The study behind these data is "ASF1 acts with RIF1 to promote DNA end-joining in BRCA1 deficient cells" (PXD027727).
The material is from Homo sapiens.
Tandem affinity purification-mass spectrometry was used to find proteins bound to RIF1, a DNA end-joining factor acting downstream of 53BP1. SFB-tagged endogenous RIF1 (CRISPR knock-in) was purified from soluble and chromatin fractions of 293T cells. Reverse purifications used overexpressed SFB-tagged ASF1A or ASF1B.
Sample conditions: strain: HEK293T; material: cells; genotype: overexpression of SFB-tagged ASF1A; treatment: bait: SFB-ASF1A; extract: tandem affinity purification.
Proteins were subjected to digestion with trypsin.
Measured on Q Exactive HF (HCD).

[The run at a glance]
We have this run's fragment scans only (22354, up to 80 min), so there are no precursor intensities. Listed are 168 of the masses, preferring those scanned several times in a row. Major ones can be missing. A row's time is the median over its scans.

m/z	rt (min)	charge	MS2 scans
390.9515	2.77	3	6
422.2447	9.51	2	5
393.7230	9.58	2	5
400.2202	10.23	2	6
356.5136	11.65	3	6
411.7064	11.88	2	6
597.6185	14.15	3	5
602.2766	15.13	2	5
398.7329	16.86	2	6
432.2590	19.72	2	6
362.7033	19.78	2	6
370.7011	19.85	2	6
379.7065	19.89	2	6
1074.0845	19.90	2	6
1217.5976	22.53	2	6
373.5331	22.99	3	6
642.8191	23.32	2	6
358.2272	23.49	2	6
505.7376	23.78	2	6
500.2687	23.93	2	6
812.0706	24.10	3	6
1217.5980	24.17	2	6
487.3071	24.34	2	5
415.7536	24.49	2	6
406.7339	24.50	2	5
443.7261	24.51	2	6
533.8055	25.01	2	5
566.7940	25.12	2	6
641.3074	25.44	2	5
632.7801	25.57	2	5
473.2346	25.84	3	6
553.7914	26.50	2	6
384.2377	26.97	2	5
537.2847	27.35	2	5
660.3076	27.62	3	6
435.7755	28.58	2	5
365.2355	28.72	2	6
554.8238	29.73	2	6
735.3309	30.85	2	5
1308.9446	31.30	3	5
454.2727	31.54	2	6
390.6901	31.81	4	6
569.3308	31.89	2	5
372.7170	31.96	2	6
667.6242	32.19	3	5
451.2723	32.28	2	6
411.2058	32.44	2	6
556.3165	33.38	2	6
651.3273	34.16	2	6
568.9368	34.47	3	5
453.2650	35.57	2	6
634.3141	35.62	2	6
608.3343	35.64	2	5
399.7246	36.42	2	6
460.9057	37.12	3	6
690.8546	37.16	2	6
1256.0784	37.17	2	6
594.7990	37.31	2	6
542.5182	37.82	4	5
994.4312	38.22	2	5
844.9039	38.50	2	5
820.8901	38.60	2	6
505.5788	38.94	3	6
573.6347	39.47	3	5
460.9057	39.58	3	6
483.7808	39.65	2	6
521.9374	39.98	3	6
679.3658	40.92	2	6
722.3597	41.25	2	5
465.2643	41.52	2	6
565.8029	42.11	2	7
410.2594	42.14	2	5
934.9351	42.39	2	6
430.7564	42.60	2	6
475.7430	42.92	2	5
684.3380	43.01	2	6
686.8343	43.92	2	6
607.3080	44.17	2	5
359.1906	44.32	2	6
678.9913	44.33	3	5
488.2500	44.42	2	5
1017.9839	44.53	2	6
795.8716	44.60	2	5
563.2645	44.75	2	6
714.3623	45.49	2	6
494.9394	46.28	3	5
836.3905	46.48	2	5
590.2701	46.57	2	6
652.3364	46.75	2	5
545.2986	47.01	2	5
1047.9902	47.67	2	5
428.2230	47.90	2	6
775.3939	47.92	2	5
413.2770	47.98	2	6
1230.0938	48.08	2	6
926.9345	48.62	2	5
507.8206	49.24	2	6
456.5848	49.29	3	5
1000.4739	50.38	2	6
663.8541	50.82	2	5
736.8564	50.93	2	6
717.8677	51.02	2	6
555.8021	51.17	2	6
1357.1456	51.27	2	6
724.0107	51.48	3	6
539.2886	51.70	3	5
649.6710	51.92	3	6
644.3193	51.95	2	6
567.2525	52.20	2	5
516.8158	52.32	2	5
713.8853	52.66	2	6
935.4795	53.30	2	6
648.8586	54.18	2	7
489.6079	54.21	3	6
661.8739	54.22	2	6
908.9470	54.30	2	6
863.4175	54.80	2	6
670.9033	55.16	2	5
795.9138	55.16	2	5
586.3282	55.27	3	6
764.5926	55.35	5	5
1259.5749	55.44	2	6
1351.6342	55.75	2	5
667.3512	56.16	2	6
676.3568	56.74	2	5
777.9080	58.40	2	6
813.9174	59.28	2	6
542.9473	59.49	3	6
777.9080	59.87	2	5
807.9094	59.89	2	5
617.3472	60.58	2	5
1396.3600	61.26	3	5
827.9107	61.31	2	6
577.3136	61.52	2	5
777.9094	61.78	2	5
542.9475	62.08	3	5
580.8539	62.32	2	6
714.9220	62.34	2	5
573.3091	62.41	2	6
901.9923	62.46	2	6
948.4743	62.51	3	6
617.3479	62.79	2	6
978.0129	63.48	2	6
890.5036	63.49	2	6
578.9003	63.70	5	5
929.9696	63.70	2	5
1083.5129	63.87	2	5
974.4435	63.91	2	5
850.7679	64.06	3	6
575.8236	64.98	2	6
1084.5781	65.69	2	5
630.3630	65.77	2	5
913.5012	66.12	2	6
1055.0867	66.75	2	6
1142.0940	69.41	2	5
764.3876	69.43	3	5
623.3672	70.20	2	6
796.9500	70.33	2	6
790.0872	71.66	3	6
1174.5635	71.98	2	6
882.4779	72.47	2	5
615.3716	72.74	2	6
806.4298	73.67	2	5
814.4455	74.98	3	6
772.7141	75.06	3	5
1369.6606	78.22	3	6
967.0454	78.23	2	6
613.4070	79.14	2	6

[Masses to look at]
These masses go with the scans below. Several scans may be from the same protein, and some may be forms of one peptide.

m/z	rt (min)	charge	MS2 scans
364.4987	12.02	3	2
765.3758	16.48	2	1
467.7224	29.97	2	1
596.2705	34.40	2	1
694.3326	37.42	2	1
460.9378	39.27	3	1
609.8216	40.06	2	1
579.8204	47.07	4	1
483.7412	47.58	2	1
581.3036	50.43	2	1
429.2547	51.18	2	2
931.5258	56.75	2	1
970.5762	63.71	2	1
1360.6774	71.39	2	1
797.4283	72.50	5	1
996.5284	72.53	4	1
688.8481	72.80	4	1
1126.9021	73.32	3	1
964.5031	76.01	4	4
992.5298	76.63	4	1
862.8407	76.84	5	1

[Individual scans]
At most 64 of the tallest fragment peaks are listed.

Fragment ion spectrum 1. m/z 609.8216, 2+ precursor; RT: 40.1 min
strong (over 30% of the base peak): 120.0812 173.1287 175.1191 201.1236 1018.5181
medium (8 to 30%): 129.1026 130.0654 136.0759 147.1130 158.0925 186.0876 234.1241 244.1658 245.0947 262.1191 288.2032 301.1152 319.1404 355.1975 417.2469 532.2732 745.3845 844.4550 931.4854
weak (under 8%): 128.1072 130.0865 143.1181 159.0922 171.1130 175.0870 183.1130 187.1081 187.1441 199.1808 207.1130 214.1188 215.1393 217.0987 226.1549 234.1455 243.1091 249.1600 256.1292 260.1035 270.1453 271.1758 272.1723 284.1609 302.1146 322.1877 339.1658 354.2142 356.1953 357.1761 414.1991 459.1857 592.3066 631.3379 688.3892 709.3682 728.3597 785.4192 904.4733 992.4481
Matched peaks:
  175.1191 y1
  288.2032 y2
  417.2469 y3
  532.2732 y4
  631.3379 y5
  745.3845 y6
  844.4550 y7
  931.4854 y8
  1018.5181 y9
  201.1236 b2
  158.0925 y1-NH3
  271.1758 y2-NH3
  728.3597 y6-NH3
  183.1130 b2-H2O
  270.1453 b3-H2O
  357.1761 b4-H2O
  173.1287 a2
  187.1081 int(SV)
  214.1188 int(VN)
ID: SISSVNVDELR
Conf.: very strong
Source protein: Centrosome and spindle pole-associated protein 1 (CSPP1, Q1MSJ5)

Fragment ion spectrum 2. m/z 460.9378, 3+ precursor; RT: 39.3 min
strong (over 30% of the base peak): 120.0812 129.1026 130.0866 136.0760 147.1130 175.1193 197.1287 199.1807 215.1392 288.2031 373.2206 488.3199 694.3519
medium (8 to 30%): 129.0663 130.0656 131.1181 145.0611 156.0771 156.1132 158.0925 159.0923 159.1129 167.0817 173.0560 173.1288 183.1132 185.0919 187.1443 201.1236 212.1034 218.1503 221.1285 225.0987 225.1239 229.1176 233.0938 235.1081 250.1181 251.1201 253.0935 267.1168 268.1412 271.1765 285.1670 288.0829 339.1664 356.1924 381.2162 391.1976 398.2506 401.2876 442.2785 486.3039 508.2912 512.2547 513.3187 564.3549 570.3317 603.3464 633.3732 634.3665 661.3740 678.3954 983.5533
Matched peaks:
  175.1193 y1
  288.2031 y2
  401.2876 y3
  488.3199 y4
  603.3464 y5
  983.5533 y9
  570.3317 y10^2
  634.3665 y11^2
  398.2506 b3
  158.0925 y1-NH3
  271.1765 y2-NH3
  225.1239 b2-NH3
  661.3740 b6-H2O
  381.2162 b7-NH3^2
ID: LQRPPSVDSIIR
Conf.: very strong
Source protein: Centrosome and spindle pole-associated protein 1 (CSPP1, Q1MSJ5)

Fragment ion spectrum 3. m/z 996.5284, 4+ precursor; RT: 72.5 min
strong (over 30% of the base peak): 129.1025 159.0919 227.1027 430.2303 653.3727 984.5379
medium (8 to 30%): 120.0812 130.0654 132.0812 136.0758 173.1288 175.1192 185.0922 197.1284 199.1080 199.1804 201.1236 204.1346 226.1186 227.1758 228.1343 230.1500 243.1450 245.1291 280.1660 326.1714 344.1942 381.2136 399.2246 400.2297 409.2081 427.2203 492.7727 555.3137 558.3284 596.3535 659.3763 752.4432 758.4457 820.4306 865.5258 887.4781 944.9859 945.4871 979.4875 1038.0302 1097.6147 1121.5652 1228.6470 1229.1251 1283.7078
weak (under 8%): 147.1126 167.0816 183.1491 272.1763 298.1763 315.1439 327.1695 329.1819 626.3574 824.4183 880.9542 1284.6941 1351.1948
Matched peaks:
  147.1126 y1
  204.1346 y2
  430.2303 y4
  558.3284 y5
  659.3763 y6
  758.4457 y7
  887.4781 y8
  984.5379 y9
  492.7727 y9^2
  1097.6147 y10
  1283.7078 y11
  243.1450 b2
  344.1942 b3
  979.4875 b8
  824.4183 b14^2
  880.9542 b15^2
  944.9859 b16^2
  1038.0302 b17^2
  129.1025 y1-H2O
  226.1186 b2-NH3
  327.1695 b3-NH3
  1121.5652 b19-NH3^2
  167.0816 int(PS-H2O)
  173.1288 int(SL-CO)
  185.0922 int(PS)
  199.1080 int(TP)
  201.1236 int(SL)
  227.1027 int(PE)
  228.1343 int(VQ)
  230.1500 int(TK)
  245.1291 int(PF)
  280.1660 int(PSL-H2O)
  298.1763 int(PSL)
  315.1439 int(QW)
  326.1714 int(PEV)
  329.1819 int(TVQ)
  399.2246 int(PSLT)
  427.2203 int(PEVT)
  555.3137 int(PEVTK)
  120.0812 F immonium
  136.0758 Y immonium
  159.0919 W immonium
  945.4871 b16^2 iso1
ID: KNTPFLYDLVM(ox)THALQWPSLTVQWLPEVTKPEGK
Conf.: very strong
Source protein: Histone-binding protein RBBP7 (RBBP7, Q16576)

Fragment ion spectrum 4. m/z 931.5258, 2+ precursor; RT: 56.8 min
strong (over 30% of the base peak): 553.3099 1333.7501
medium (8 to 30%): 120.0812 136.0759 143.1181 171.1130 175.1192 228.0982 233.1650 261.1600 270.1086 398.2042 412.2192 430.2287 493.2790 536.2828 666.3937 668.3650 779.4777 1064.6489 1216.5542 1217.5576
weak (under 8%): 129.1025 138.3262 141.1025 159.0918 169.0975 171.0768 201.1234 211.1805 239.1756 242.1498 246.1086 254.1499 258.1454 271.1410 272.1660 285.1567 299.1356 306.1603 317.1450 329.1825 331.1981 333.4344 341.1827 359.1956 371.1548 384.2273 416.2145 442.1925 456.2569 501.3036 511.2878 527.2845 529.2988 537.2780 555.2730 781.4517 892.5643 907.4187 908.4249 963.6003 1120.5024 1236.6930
Matched peaks:
  175.1192 y1
  456.2569 y4
  553.3099 y5
  666.3937 y6
  779.4777 y7
  892.5643 y8
  963.6003 y9
  1064.6489 y10
  1236.6930 y12
  1333.7501 y13
  171.1130 b2
  359.1956 b4
  416.2145 b5
  529.2988 b6
  536.2828 y5-NH3
  254.1499 b3-H2O
  341.1827 b4-H2O
  398.2042 b5-H2O
  511.2878 b6-H2O
  143.1181 a2
  331.1981 a4
  501.3036 a6
  201.1234 int(VT)
  228.0982 int(TSG-H2O)
  246.1086 int(TSG)
  258.1454 int(SGL)
  270.1086 int(PGD)
  371.1548 int(PGDT)
  442.1925 int(PGDTA)
ID: AVTSGLPGDTALLLPPSPR
Conf.: very strong
Source protein: BCL-6 corepressor (BCOR, Q6W2J9)

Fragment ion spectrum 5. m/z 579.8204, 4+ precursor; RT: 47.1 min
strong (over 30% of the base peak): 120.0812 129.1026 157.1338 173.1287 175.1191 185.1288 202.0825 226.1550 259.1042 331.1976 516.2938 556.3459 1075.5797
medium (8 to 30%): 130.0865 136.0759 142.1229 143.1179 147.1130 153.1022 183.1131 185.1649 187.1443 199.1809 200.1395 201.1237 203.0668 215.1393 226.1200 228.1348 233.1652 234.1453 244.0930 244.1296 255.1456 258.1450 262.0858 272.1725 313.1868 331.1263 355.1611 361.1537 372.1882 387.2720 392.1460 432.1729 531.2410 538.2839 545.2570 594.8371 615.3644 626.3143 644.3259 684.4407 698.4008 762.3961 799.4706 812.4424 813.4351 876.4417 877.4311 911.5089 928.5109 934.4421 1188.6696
Matched peaks:
  147.1130 y1
  234.1453 y2
  331.1976 y3
  556.3459 y5
  684.4407 y6
  799.4706 y7
  928.5109 y8
  1075.5797 y9
  1188.6696 y10
  594.8371 y10^2
  215.1393 b2
  545.2570 b5
  644.3259 b6
  129.1026 y1-H2O
  130.0865 y1-NH3
  313.1868 y3-H2O
  626.3143 b6-H2O
  187.1443 a2
  258.1450 int(SGL)
  259.1042 int(NSG)
  331.1263 int(SDQ)
  372.1882 int(INSG)
  392.1460 int(FED)
  432.1729 int(TSDQ)
  120.0812 F immonium
ID: ITSDQVINSGLIFEDKPKPSK
Conf.: very strong
Source protein: Centrosome and spindle pole-associated protein 1 (CSPP1, Q1MSJ5)

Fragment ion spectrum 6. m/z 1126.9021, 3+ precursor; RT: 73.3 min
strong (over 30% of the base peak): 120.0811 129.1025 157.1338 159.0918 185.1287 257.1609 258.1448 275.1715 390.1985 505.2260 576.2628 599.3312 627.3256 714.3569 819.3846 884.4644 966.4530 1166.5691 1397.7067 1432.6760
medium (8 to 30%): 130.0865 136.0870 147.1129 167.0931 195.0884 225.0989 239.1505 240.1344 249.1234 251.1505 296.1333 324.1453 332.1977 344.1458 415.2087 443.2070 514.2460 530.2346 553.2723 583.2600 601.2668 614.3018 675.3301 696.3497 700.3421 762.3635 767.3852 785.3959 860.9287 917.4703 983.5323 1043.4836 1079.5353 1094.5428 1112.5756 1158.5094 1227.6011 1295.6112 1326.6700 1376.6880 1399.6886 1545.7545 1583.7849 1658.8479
Matched peaks:
  147.1129 y1
  275.1715 y2
  390.1985 y3
  505.2260 y4
  576.2628 y5
  675.3301 y6
  762.3635 y7
  819.3846 y8
  966.4530 y9
  1079.5353 y10
  1166.5691 y11
  1295.6112 y12
  1432.6760 y13
  1545.7545 y14
  1658.8479 y15
  1376.6880 y25^2
  185.1287 b2
  332.1977 b3
  627.3256 b6
  714.3569 b7
  785.3959 b8
  884.4644 b9
  983.5323 b10
  1112.5756 b11
  1227.6011 b12
  614.3018 b12^2
  1326.6700 b13
  1397.7067 b14
  1583.7849 b15
  860.9287 b16^2
  917.4703 b17^2
  129.1025 y1-H2O
  130.0865 y1-NH3
  257.1609 y2-H2O
  258.1448 y2-NH3
  696.3497 b7-H2O
  767.3852 b8-H2O
  157.1338 a2
  599.3312 a6
  167.0931 int(GH-CO)
  195.0884 int(GH)
  225.0989 int(HS)
  249.1234 int(FT)
  251.1505 int(HL)
  296.1333 int(TGH)
  324.1453 int(WH)
  344.1458 int(VED)
  443.2070 int(FTGH)
  120.0811 F immonium
  159.0918 W immonium
ID: AIFTGHSAVVEDVAWHLLHESLFGSVADDQK
Conf.: very strong
Source protein: Histone-binding protein RBBP7 (RBBP7, Q16576)

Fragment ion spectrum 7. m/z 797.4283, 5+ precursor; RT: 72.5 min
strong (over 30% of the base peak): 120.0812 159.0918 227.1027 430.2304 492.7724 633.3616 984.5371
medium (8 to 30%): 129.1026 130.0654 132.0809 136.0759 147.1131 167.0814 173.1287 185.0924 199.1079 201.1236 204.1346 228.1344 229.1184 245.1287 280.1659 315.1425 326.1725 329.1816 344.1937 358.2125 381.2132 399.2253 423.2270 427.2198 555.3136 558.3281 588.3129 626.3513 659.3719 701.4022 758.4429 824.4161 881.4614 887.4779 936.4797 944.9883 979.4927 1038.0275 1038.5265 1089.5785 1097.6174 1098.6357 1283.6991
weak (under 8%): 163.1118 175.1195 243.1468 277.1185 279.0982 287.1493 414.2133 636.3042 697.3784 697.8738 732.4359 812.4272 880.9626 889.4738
The same neutral mass as scan 3, in a different charge state and at about the same time. Recurring here: scan 3's y5, y6, y7, y8, y9, y9^2, y10 and y11.
Matched peaks:
  147.1131 y1
  204.1346 y2
  430.2304 y4
  558.3281 y5
  659.3719 y6
  758.4429 y7
  887.4779 y8
  984.5371 y9
  492.7724 y9^2
  1097.6174 y10
  1283.6991 y11
  243.1468 b2
  344.1937 b3
  588.3129 b5
  701.4022 b6
  979.4927 b8
  824.4161 b14^2
  880.9626 b15^2
  944.9883 b16^2
  1038.0275 b17^2
  129.1026 y1-H2O
  697.3784 y12-H2O^2
  697.8738 y12-NH3^2
  936.4797 b16-NH3^2
  167.0814 int(PS-H2O)
  173.1287 int(SL-CO)
  185.0924 int(PS)
  199.1079 int(TP)
  201.1236 int(SL)
  227.1027 int(PE)
  228.1344 int(VQ)
  229.1184 int(DL)
  245.1287 int(PF)
  279.0982 int(YD)
  326.1725 int(PEV)
  329.1816 int(TVQ)
  358.2125 int(PFL)
  399.2253 int(PSLT)
  414.2133 int(VQW)
  427.2198 int(PEVT)
  555.3136 int(PEVTK)
  626.3513 int(PSLTVQ)
  636.3042 int(PFLYD)
  120.0812 F immonium
  136.0759 Y immonium
  159.0918 W immonium
  881.4614 b15^2 iso1
  1038.5265 b17^2 iso1
ID: KNTPFLYDLVM(ox)THALQWPSLTVQWLPEVTKPEGK
Conf.: strong
Source protein: Histone-binding protein RBBP7 (RBBP7, Q16576)

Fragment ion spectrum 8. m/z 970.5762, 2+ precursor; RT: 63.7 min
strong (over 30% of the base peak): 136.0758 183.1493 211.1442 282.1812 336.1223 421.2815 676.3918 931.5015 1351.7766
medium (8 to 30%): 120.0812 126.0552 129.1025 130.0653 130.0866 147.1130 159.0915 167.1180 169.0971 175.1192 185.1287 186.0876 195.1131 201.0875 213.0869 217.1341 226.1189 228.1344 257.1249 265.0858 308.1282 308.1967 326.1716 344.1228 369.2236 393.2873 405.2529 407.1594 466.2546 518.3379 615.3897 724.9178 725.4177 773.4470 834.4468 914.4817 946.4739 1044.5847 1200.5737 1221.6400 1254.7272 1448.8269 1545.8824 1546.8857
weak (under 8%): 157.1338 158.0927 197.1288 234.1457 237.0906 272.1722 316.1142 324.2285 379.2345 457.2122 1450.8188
Matched peaks:
  175.1192 y1
  834.4468 y7
  931.5015 y8
  1044.5847 y9
  1254.7272 y11
  1351.7766 y12
  676.3918 y12^2
  1448.8269 y13
  724.9178 y13^2
  1545.8824 y14
  773.4470 y14^2
  185.1287 b2
  282.1812 b3
  158.0927 y1-NH3
  914.4817 y8-NH3
  167.1180 b2-H2O
  157.1338 a2
  169.0971 int(AP)
  183.1493 int(PL-CO)
  195.1131 int(PP)
  211.1442 int(PL)
  308.1967 int(PLP)
  324.2285 int(PLL)
  379.2345 int(APLP)
  405.2529 int(PLPP)
  421.2815 int(PPLL)
  518.3379 int(PPPLL)
  615.3897 int(PPPPLL)
  136.0758 Y immonium
  725.4177 y13^2 iso1
  1546.8857 y14 iso1
ID: IAPLPPPPLLPPLATNYR
Conf.: very strong
Source protein: Centrosome and spindle pole-associated protein 1 (CSPP1, Q1MSJ5)

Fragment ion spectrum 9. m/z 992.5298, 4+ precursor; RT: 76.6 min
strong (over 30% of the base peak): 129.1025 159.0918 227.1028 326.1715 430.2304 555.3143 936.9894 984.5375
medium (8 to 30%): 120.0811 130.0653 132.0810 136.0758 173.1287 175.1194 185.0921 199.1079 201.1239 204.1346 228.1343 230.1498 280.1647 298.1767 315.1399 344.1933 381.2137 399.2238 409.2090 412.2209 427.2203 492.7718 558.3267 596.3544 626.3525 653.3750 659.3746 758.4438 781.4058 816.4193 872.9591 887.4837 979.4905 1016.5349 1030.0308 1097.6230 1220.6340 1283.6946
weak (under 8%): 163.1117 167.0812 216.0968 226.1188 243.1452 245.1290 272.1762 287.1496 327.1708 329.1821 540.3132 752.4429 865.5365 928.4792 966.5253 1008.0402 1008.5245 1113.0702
Against scan 3, the neutral mass is about 15.99 Da lighter. Recurring here: scan 3's y5, y6, y7, y8, y9, y9^2, y10 and y11. Shifted by that mass, divided by the ion's charge: scan 3's b14^2 to 816.4193, b15^2 to 872.9591, b16^2 to 936.9894, b17^2 to 1030.0308.
Matched peaks:
  204.1346 y2
  430.2304 y4
  558.3267 y5
  659.3746 y6
  758.4438 y7
  887.4837 y8
  984.5375 y9
  492.7718 y9^2
  1097.6230 y10
  1283.6946 y11
  243.1452 b2
  344.1933 b3
  979.4905 b8
  816.4193 b14^2
  872.9591 b15^2
  936.9894 b16^2
  1030.0308 b17^2
  129.1025 y1-H2O
  412.2209 y4-H2O
  540.3132 y5-H2O
  966.5253 y9-H2O
  226.1188 b2-NH3
  327.1708 b3-NH3
  928.4792 b16-NH3^2
  1113.0702 b19-H2O^2
  1220.6340 b21-NH3^2
  167.0812 int(PS-H2O)
  173.1287 int(SL-CO)
  185.0921 int(PS)
  199.1079 int(TP)
  201.1239 int(SL)
  216.0968 int(NT)
  227.1028 int(PE)
  228.1343 int(VQ)
  230.1498 int(TK)
  245.1290 int(PF)
  280.1647 int(PSL-H2O)
  298.1767 int(PSL)
  326.1715 int(PEV)
  329.1821 int(TVQ)
  399.2238 int(PSLT)
  427.2203 int(PEVT)
  555.3143 int(PEVTK)
  626.3525 int(PSLTVQ)
  120.0811 F immonium
  136.0758 Y immonium
  159.0918 W immonium
ID: KNTPFLYDLVMTHALQWPSLTVQWLPEVTKPEGK
Conf.: strong
Source protein: Histone-binding protein RBBP7 (RBBP7, Q16576)

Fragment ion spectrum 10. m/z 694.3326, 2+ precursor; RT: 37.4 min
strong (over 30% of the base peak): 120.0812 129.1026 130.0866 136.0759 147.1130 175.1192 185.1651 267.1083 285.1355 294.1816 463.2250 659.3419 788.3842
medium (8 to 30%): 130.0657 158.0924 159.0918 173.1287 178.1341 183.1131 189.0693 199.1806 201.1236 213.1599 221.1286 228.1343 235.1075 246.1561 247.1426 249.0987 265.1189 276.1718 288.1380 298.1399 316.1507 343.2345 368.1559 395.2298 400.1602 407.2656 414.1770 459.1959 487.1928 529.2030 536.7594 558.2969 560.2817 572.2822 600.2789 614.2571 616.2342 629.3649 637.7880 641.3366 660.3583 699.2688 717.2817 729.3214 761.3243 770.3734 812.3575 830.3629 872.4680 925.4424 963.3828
Matched peaks:
  147.1130 y1
  294.1816 y2
  395.2298 y3
  558.2969 y4
  659.3419 y5
  788.3842 y6
  925.4424 y7
  536.7594 y8^2
  637.7880 y10^2
  201.1236 b2
  316.1507 b3
  600.2789 b5
  729.3214 b6
  830.3629 b7
  129.1026 y1-H2O
  130.0866 y1-NH3
  276.1718 y2-H2O
  641.3366 y5-H2O
  770.3734 y6-H2O
  183.1131 b2-H2O
  298.1399 b3-H2O
  812.3575 b7-H2O
  173.1287 a2
  572.2822 a5
  249.0987 int(HE-H2O)
  265.1189 int(TY)
  267.1083 int(HE)
  285.1355 int(FH)
  368.1559 int(HET)
  400.1602 int(DFH)
  414.1770 int(FHE)
  487.1928 int(SDFH)
  529.2030 int(DFHE)
  120.0812 F immonium
  136.0759 Y immonium
ID: ISDFHETYTFK
Conf.: very strong
Source protein: BCL-6 corepressor (BCOR, Q6W2J9)

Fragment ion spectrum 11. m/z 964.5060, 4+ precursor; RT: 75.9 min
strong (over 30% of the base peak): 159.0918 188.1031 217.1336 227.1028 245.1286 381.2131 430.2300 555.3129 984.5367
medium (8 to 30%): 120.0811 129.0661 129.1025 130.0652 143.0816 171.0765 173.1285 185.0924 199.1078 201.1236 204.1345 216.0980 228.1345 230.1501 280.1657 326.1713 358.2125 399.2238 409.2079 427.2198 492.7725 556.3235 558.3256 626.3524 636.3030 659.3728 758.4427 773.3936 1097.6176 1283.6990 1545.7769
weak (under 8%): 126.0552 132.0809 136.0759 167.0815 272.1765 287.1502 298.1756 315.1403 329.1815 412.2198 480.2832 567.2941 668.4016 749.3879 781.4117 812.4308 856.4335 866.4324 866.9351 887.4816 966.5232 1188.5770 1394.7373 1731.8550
Compared with scan 3, this peptide measures about 128.09 Da lighter. The peaks in common include that scan's y5, y6, y7, y8, y9, y9^2, y10 and y11. Moved by the same mass: scan 3's b3 to 216.0980 (b2 here).
Matched peaks:
  204.1345 y2
  430.2300 y4
  558.3256 y5
  659.3728 y6
  758.4427 y7
  887.4816 y8
  984.5367 y9
  492.7725 y9^2
  1097.6176 y10
  1283.6990 y11
  216.0980 b2
  129.1025 y1-H2O
  412.2198 y4-H2O
  966.5232 y9-H2O
  1394.7373 y12-NH3
  188.1031 a2
  167.0815 int(PS-H2O)
  173.1285 int(SL-CO)
  185.0924 int(PS)
  199.1078 int(TP)
  201.1236 int(SL)
  217.1336 int(PF-CO)
  227.1028 int(PE)
  228.1345 int(VQ)
  230.1501 int(TK)
  245.1286 int(PF)
  280.1657 int(PSL-H2O)
  298.1756 int(PSL)
  326.1713 int(PEV)
  329.1815 int(TVQ)
  358.2125 int(PFL)
  399.2238 int(PSLT)
  427.2198 int(PEVT)
  555.3129 int(PEVTK)
  626.3524 int(PSLTVQ)
  636.3030 int(PFLYD)
  749.3879 int(PFLYDL)
  120.0811 F immonium
  136.0759 Y immonium
  159.0918 W immonium
ID: NTPFLYDLVM(ox)THALQWPSLTVQWLPEVTKPEGK
Conf.: strong
Source protein: Histone-binding protein RBBP7 (RBBP7, Q16576)

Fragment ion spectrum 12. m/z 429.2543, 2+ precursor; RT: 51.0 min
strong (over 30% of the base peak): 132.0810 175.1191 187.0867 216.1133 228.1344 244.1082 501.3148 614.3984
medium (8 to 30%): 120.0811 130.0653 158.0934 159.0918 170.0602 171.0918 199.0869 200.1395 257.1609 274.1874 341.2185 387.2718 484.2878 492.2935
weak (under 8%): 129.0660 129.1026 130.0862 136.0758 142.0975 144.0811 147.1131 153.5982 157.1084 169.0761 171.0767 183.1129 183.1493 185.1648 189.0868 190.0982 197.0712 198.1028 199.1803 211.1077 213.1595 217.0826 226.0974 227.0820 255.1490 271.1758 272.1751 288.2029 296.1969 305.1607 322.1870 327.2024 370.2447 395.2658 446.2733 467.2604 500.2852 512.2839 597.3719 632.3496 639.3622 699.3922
Matched peaks:
  175.1191 y1
  274.1874 y2
  387.2718 y3
  501.3148 y4
  614.3984 y5
  244.1082 b2
  157.1084 y1-H2O
  158.0934 y1-NH3
  257.1609 y2-NH3
  370.2447 y3-NH3
  484.2878 y4-NH3
  597.3719 y5-NH3
  226.0974 b2-H2O
  216.1133 a2
  185.1648 int(IV-CO)
  200.1395 int(LN-CO)
  213.1595 int(IV)
  228.1344 int(LN)
  327.2024 int(NIV)
  341.2185 int(LNI)
  159.0918 W immonium
ID: GWLNIVR
Conf.: very strong
Source protein: BCL-6 corepressor (BCOR, Q6W2J9)

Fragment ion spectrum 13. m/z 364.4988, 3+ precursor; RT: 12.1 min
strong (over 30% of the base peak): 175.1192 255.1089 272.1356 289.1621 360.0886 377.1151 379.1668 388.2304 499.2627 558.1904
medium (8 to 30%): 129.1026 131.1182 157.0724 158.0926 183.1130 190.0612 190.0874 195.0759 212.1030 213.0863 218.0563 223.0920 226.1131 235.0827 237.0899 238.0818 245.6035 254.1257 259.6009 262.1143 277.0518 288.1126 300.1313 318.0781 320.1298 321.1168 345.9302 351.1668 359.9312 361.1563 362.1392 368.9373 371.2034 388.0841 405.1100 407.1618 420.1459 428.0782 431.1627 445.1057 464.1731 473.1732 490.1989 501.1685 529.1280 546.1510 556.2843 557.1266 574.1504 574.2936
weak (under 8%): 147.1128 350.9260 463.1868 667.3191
Matched peaks:
  175.1192 y1
  289.1621 y2
  388.2304 y3
  574.2936 y5
  259.6009 b4^2
  288.1126 b5^2
  158.0926 y1-NH3
  272.1356 y2-NH3
  371.2034 y3-NH3
  499.2627 y4-H2O
  556.2843 y5-H2O
  501.1685 b4-NH3
  558.1904 b5-NH3
  405.1100 int(NHE(al))
ID: INHEGEVNR with an aluminium ion in place of three protons (+23.958 Da) (unlocalised)
Conf.: strong
Source protein: Histone-binding protein RBBP7 (RBBP7, Q16576) (or a close relative)

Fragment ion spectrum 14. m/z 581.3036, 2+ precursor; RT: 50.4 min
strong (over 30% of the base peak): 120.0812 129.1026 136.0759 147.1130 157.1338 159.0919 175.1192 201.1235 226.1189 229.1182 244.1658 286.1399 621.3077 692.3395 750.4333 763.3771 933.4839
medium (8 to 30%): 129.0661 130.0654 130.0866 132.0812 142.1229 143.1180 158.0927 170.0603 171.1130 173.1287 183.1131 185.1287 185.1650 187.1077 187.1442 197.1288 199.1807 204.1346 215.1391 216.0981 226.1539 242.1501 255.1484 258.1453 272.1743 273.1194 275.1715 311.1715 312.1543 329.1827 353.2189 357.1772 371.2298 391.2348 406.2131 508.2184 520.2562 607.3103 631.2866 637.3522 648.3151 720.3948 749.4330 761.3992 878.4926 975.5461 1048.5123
Matched peaks:
  175.1192 y1
  508.2184 y4
  621.3077 y5
  692.3395 y6
  763.3771 y7
  933.4839 y9
  1048.5123 y10
  229.1182 b2
  286.1399 b3
  158.0927 y1-NH3
  273.1194 y2-NH3
  201.1235 a2
  258.1453 a3
  242.1501 int(GLA)
  357.1772 int(DGLA)
ID: IDGLAALSMDR
Conf.: very strong
Source protein: BCL-6 corepressor (BCOR, Q6W2J9)

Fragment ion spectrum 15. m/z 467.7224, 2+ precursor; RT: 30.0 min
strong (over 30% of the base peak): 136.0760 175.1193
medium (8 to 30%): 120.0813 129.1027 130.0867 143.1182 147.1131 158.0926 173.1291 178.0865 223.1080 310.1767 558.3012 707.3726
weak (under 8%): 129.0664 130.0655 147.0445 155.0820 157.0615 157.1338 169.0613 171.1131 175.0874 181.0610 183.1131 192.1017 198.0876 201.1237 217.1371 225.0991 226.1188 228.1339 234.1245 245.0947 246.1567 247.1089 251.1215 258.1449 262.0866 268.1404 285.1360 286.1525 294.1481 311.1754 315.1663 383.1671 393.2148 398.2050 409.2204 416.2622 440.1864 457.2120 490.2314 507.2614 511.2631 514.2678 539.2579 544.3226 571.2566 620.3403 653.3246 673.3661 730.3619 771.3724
Matched peaks:
  147.1131 y1
  310.1767 y2
  457.2120 y3
  571.2566 y4
  771.3724 y6
  129.1027 y1-H2O
  130.0867 y1-NH3
  393.2148 y3-CH4SO
  440.1864 y3-NH3
  620.3403 y5-CH4SO
  707.3726 y6-CH4SO
  223.1080 a2
  315.1663 int(SLN)
  136.0760 Y immonium
ID: YSLNM(ox)YK
Conf.: very strong
Source protein: BCL-6 corepressor (BCOR, Q6W2J9)

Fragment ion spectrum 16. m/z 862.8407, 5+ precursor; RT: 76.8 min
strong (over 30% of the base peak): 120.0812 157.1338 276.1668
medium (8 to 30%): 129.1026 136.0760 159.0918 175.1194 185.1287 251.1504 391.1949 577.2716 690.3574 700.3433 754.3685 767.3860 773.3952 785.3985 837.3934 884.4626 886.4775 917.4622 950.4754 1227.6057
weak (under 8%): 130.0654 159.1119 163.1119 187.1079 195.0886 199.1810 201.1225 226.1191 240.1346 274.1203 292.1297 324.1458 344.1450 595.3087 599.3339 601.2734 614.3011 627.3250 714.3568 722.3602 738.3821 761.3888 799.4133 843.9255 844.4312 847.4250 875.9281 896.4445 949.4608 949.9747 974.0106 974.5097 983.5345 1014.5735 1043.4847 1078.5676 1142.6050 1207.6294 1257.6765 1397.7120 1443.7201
Relative to scan 6, this peptide measures about 931.48 Da heavier. The peaks in common include scan 6's b7, b8, b9, b10, b12, b12^2, b14 and b17^2.
Matched peaks:
  175.1194 y1
  276.1668 y2
  391.1949 y3
  577.2716 y4
  690.3574 y5
  837.3934 y6
  950.4754 y7
  1078.5676 y8
  754.3685 y12^2
  847.4250 y14^2
  875.9281 y15^2
  949.4608 y16^2
  185.1287 b2
  627.3250 b6
  714.3568 b7
  785.3985 b8
  884.4626 b9
  983.5345 b10
  1227.6057 b12
  614.3011 b12^2
  1397.7120 b14
  917.4622 b17^2
  974.0106 b18^2
  738.3821 b20^3
  767.3860 b21^3
  773.3952 y6-CH4SO
  886.4775 y7-CH4SO
  1014.5735 y8-CH4SO
  595.3087 y9-NH3^2
  1443.7201 y12-CH4SO
  843.9255 y15-CH4SO^2
  157.1338 a2
  599.3339 a6
  159.1119 int(SV-CO)
  187.1079 int(SV)
  195.0886 int(GH)
  201.1225 int(SL)
  251.1504 int(HL)
  274.1203 int(FGS-H2O)
  292.1297 int(FGS)
  324.1458 int(WH)
  344.1450 int(VED)
  120.0812 F immonium
  159.0918 W immonium
  844.4312 y15-CH4SO^2 iso1
  974.5097 b18^2 iso1
ID: AIFTGHSAVVEDVAWHLLHESLFGSVADDQKLM(ox)IWDTR
Conf.: strong
Source protein: Histone-binding protein RBBP7 (RBBP7, Q16576)

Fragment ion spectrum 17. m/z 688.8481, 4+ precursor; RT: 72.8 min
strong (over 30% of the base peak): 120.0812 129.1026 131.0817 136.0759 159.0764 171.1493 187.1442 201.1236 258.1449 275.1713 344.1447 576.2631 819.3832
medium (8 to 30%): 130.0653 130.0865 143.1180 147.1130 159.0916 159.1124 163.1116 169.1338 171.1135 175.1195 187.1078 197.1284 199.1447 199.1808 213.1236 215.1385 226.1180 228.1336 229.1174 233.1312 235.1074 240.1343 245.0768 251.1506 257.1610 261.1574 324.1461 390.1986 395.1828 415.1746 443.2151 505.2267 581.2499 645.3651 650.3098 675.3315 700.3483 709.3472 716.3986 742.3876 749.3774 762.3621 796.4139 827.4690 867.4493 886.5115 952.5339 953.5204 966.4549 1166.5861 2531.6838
Relative to scan 6, this peptide measures about 626.32 Da lighter. Shared peaks include that scan's y2, y3, y4, y5, y6, y7, y8 and y9. Shifted by that mass: scan 6's b8 to 159.0764 (b2 here), b9 to 258.1449 (b3 here), b13 to 700.3483 (b7 here).
Matched peaks:
  147.1130 y1
  275.1713 y2
  390.1986 y3
  505.2267 y4
  576.2631 y5
  675.3315 y6
  762.3621 y7
  819.3832 y8
  966.4549 y9
  159.0764 b2
  258.1449 b3
  700.3483 b7
  129.1026 y1-H2O
  130.0865 y1-NH3
  257.1610 y2-H2O
  240.1343 b3-H2O
  131.0817 a2
  143.1180 int(AV-CO)
  159.1124 int(SV-CO)
  171.1135 int(AV)
  171.1493 int(VV-CO)
  187.1078 int(SV)
  199.1447 int(VV)
  201.1236 int(SL)
  229.1174 int(VE)
  245.0768 int(ED)
  251.1506 int(HL)
  324.1461 int(WH)
  344.1447 int(VED)
  395.1828 int(AWH)
  443.2151 int(VVED)
  120.0812 F immonium
  159.0916 W immonium
ID: SAVVEDVAWHLLHESLFGSVADDQK
Conf.: very strong
Source protein: Histone-binding protein RBBP7 (RBBP7, Q16576)

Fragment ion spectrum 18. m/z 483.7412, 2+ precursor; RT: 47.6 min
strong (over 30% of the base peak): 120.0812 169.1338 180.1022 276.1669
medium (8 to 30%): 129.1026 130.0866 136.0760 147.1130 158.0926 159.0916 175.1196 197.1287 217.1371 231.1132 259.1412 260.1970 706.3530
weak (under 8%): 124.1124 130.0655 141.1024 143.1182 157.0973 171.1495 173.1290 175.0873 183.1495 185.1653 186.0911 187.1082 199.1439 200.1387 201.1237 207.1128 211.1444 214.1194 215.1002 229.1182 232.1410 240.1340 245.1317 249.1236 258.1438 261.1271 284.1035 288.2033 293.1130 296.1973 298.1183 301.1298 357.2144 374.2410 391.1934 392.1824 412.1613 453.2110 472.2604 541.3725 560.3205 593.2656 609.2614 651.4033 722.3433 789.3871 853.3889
Relative to scan 16, this peptide measures about 3343.70 Da lighter. Shared peaks include scan 16's y1, y2 and y3.
Matched peaks:
  175.1196 y1
  276.1669 y2
  391.1934 y3
  609.2614 y4
  722.3433 y5
  853.3889 y6
  245.1317 b2
  158.0926 y1-NH3
  259.1412 y2-NH3
  217.1371 a2
  159.0916 W immonium
ID: LMIW(diox)DTR
Conf.: strong
Source protein: Histone-binding protein RBBP7 (RBBP7, Q16576) (or a close relative)

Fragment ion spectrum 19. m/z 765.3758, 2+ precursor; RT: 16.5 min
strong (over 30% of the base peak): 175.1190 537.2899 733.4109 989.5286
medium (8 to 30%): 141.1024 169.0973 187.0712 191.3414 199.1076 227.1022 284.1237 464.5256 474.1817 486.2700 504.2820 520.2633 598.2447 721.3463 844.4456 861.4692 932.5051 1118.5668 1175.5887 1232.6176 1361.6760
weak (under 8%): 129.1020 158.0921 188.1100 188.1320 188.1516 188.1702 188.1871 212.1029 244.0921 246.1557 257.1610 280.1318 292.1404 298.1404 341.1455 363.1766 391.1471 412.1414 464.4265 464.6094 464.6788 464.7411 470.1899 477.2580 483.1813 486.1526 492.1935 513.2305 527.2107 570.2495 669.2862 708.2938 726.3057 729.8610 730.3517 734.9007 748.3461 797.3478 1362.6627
Matched peaks:
  175.1190 y1
  246.1557 y2
  537.2899 y5
  733.4109 y7
  861.4692 y8
  932.5051 y9
  989.5286 y10
  1118.5668 y11
  1175.5887 y12
  1232.6176 y13
  729.8610 y15^2
  169.0973 b2
  298.1404 b3
  598.2447 b7
  669.2862 b8
  797.3478 b9
  158.0921 y1-NH3
  520.2633 y5-NH3
  844.4456 y8-NH3
  721.3463 y15-NH3^2
  280.1318 b3-H2O
  141.1024 a2
  570.2495 a7
  187.0712 int(EG)
  199.1076 int(PE-CO)
  227.1022 int(PE)
  244.0921 int(EGG)
  284.1237 int(PEG)
  292.1404 int(PGH)
  341.1455 int(PEGG)
  363.1766 int(PGHA)
  470.1899 int(PEGGE)
  527.2107 int(PEGGEG)
ID: APEGGEGAQPVPGHAR
Conf.: very strong
Source protein: BCL-6 corepressor (BCOR, Q6W2J9)

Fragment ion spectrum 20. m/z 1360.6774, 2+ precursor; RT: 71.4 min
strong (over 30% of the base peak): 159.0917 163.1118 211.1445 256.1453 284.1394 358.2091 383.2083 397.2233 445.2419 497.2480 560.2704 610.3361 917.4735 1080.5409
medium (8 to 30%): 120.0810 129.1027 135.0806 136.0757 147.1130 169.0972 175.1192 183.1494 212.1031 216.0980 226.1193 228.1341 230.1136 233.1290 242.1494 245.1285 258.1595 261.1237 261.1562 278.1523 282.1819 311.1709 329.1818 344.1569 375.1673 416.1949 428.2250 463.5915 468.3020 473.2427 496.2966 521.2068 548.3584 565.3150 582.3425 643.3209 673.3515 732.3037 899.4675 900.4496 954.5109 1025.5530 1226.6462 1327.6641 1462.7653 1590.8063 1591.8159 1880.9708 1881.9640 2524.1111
Matched peaks:
  147.1130 y1
  261.1562 y2
  358.2091 y3
  445.2419 y4
  560.2704 y5
  673.3515 y6
  917.4735 y8
  1080.5409 y9
  1462.7653 y13
  1590.8063 y15
  211.1445 b2
  397.2233 b3
  496.2966 b4
  610.3361 b5
  129.1027 y1-H2O
  899.4675 y8-H2O
  900.4496 y8-NH3
  183.1494 a2
  582.3425 a5
  169.0972 int(PA)
  212.1031 int(NP)
  230.1136 int(GAT)
  233.1290 int(PY-CO)
  245.1285 int(PF)
  256.1453 int(PW-CO)
  261.1237 int(PY)
  282.1819 int(PAI)
  284.1394 int(PW)
  311.1709 int(VNP)
  375.1673 int(NPY)
  383.2083 int(PWV)
  473.2427 int(PFLD)
  497.2480 int(PWVN)
  521.2068 int(PYME)
  120.0810 F immonium
  136.0757 Y immonium
  159.0917 W immonium
  1591.8159 y15 iso1
ID: LPWVNPYMEGATPAIYPFLDSPNK
Conf.: very strong
Source protein: BCL-6 corepressor (BCOR, Q6W2J9)

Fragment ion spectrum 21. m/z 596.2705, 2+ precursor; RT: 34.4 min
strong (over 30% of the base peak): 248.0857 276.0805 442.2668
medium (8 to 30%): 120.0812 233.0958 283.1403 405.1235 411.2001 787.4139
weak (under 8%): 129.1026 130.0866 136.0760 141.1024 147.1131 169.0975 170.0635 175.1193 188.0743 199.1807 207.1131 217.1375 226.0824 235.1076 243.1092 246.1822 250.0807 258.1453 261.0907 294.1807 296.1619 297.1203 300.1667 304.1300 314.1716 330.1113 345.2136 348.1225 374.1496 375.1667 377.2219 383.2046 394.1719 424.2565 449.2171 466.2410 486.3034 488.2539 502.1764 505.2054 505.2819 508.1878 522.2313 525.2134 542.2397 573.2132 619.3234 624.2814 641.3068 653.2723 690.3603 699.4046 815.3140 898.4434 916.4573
Matched peaks: nothing assigned
ID: none found

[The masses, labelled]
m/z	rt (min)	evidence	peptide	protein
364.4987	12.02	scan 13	INHEGEVNR and an aluminium ion in place of three protons (+23.958 Da), position not fixed by the fragments	RBBP7 (or a close relative)
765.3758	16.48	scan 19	APEGGEGAQPVPGHAR	BCOR
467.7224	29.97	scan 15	YSLNM(ox)YK	BCOR
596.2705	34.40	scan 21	unknown	-
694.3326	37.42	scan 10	ISDFHETYTFK	BCOR
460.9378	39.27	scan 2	LQRPPSVDSIIR	CSPP1
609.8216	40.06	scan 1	SISSVNVDELR	CSPP1
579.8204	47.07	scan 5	ITSDQVINSGLIFEDKPKPSK	CSPP1
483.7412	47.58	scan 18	LMIW(diox)DTR	RBBP7 (or a close relative)
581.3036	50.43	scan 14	IDGLAALSMDR	BCOR
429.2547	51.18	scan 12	GWLNIVR	BCOR
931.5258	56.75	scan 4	AVTSGLPGDTALLLPPSPR	BCOR
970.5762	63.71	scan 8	IAPLPPPPLLPPLATNYR	CSPP1
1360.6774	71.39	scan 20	LPWVNPYMEGATPAIYPFLDSPNK	BCOR
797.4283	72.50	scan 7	KNTPFLYDLVM(ox)THALQWPSLTVQWLPEVTKPEGK	RBBP7
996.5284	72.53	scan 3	KNTPFLYDLVM(ox)THALQWPSLTVQWLPEVTKPEGK	RBBP7
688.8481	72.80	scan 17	SAVVEDVAWHLLHESLFGSVADDQK	RBBP7
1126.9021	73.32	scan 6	AIFTGHSAVVEDVAWHLLHESLFGSVADDQK	RBBP7
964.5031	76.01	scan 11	NTPFLYDLVM(ox)THALQWPSLTVQWLPEVTKPEGK	RBBP7
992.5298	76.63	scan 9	KNTPFLYDLVMTHALQWPSLTVQWLPEVTKPEGK	RBBP7
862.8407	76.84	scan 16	AIFTGHSAVVEDVAWHLLHESLFGSVADDQKLM(ox)IWDTR	RBBP7

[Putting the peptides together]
- Scans 1, 2, 5 and 8: 4 peptides of Centrosome and spindle pole-associated protein 1 (CSPP1, Q1MSJ5). These scans cover residues 530-547, 606-626, 896-907 and 1156-1166 of its 1256 residues.
- Scans 3, 6, 7, 9, 11, 13, 16, 17 and 18: 7 peptides of Histone-binding protein RBBP7 (RBBP7, Q16576). These scans cover residues 25-58, 120-128 and 220-257 of its 425 residues. 2 of the peptides could also come from a close relative.
- Scans 4, 10, 12, 14, 15, 19 and 20: 7 peptides of BCL-6 corepressor (BCOR, Q6W2J9). These scans cover residues 64-74, 189-219, 320-338, 396-411, 862-872 and 1508-1514 of its 1755 residues.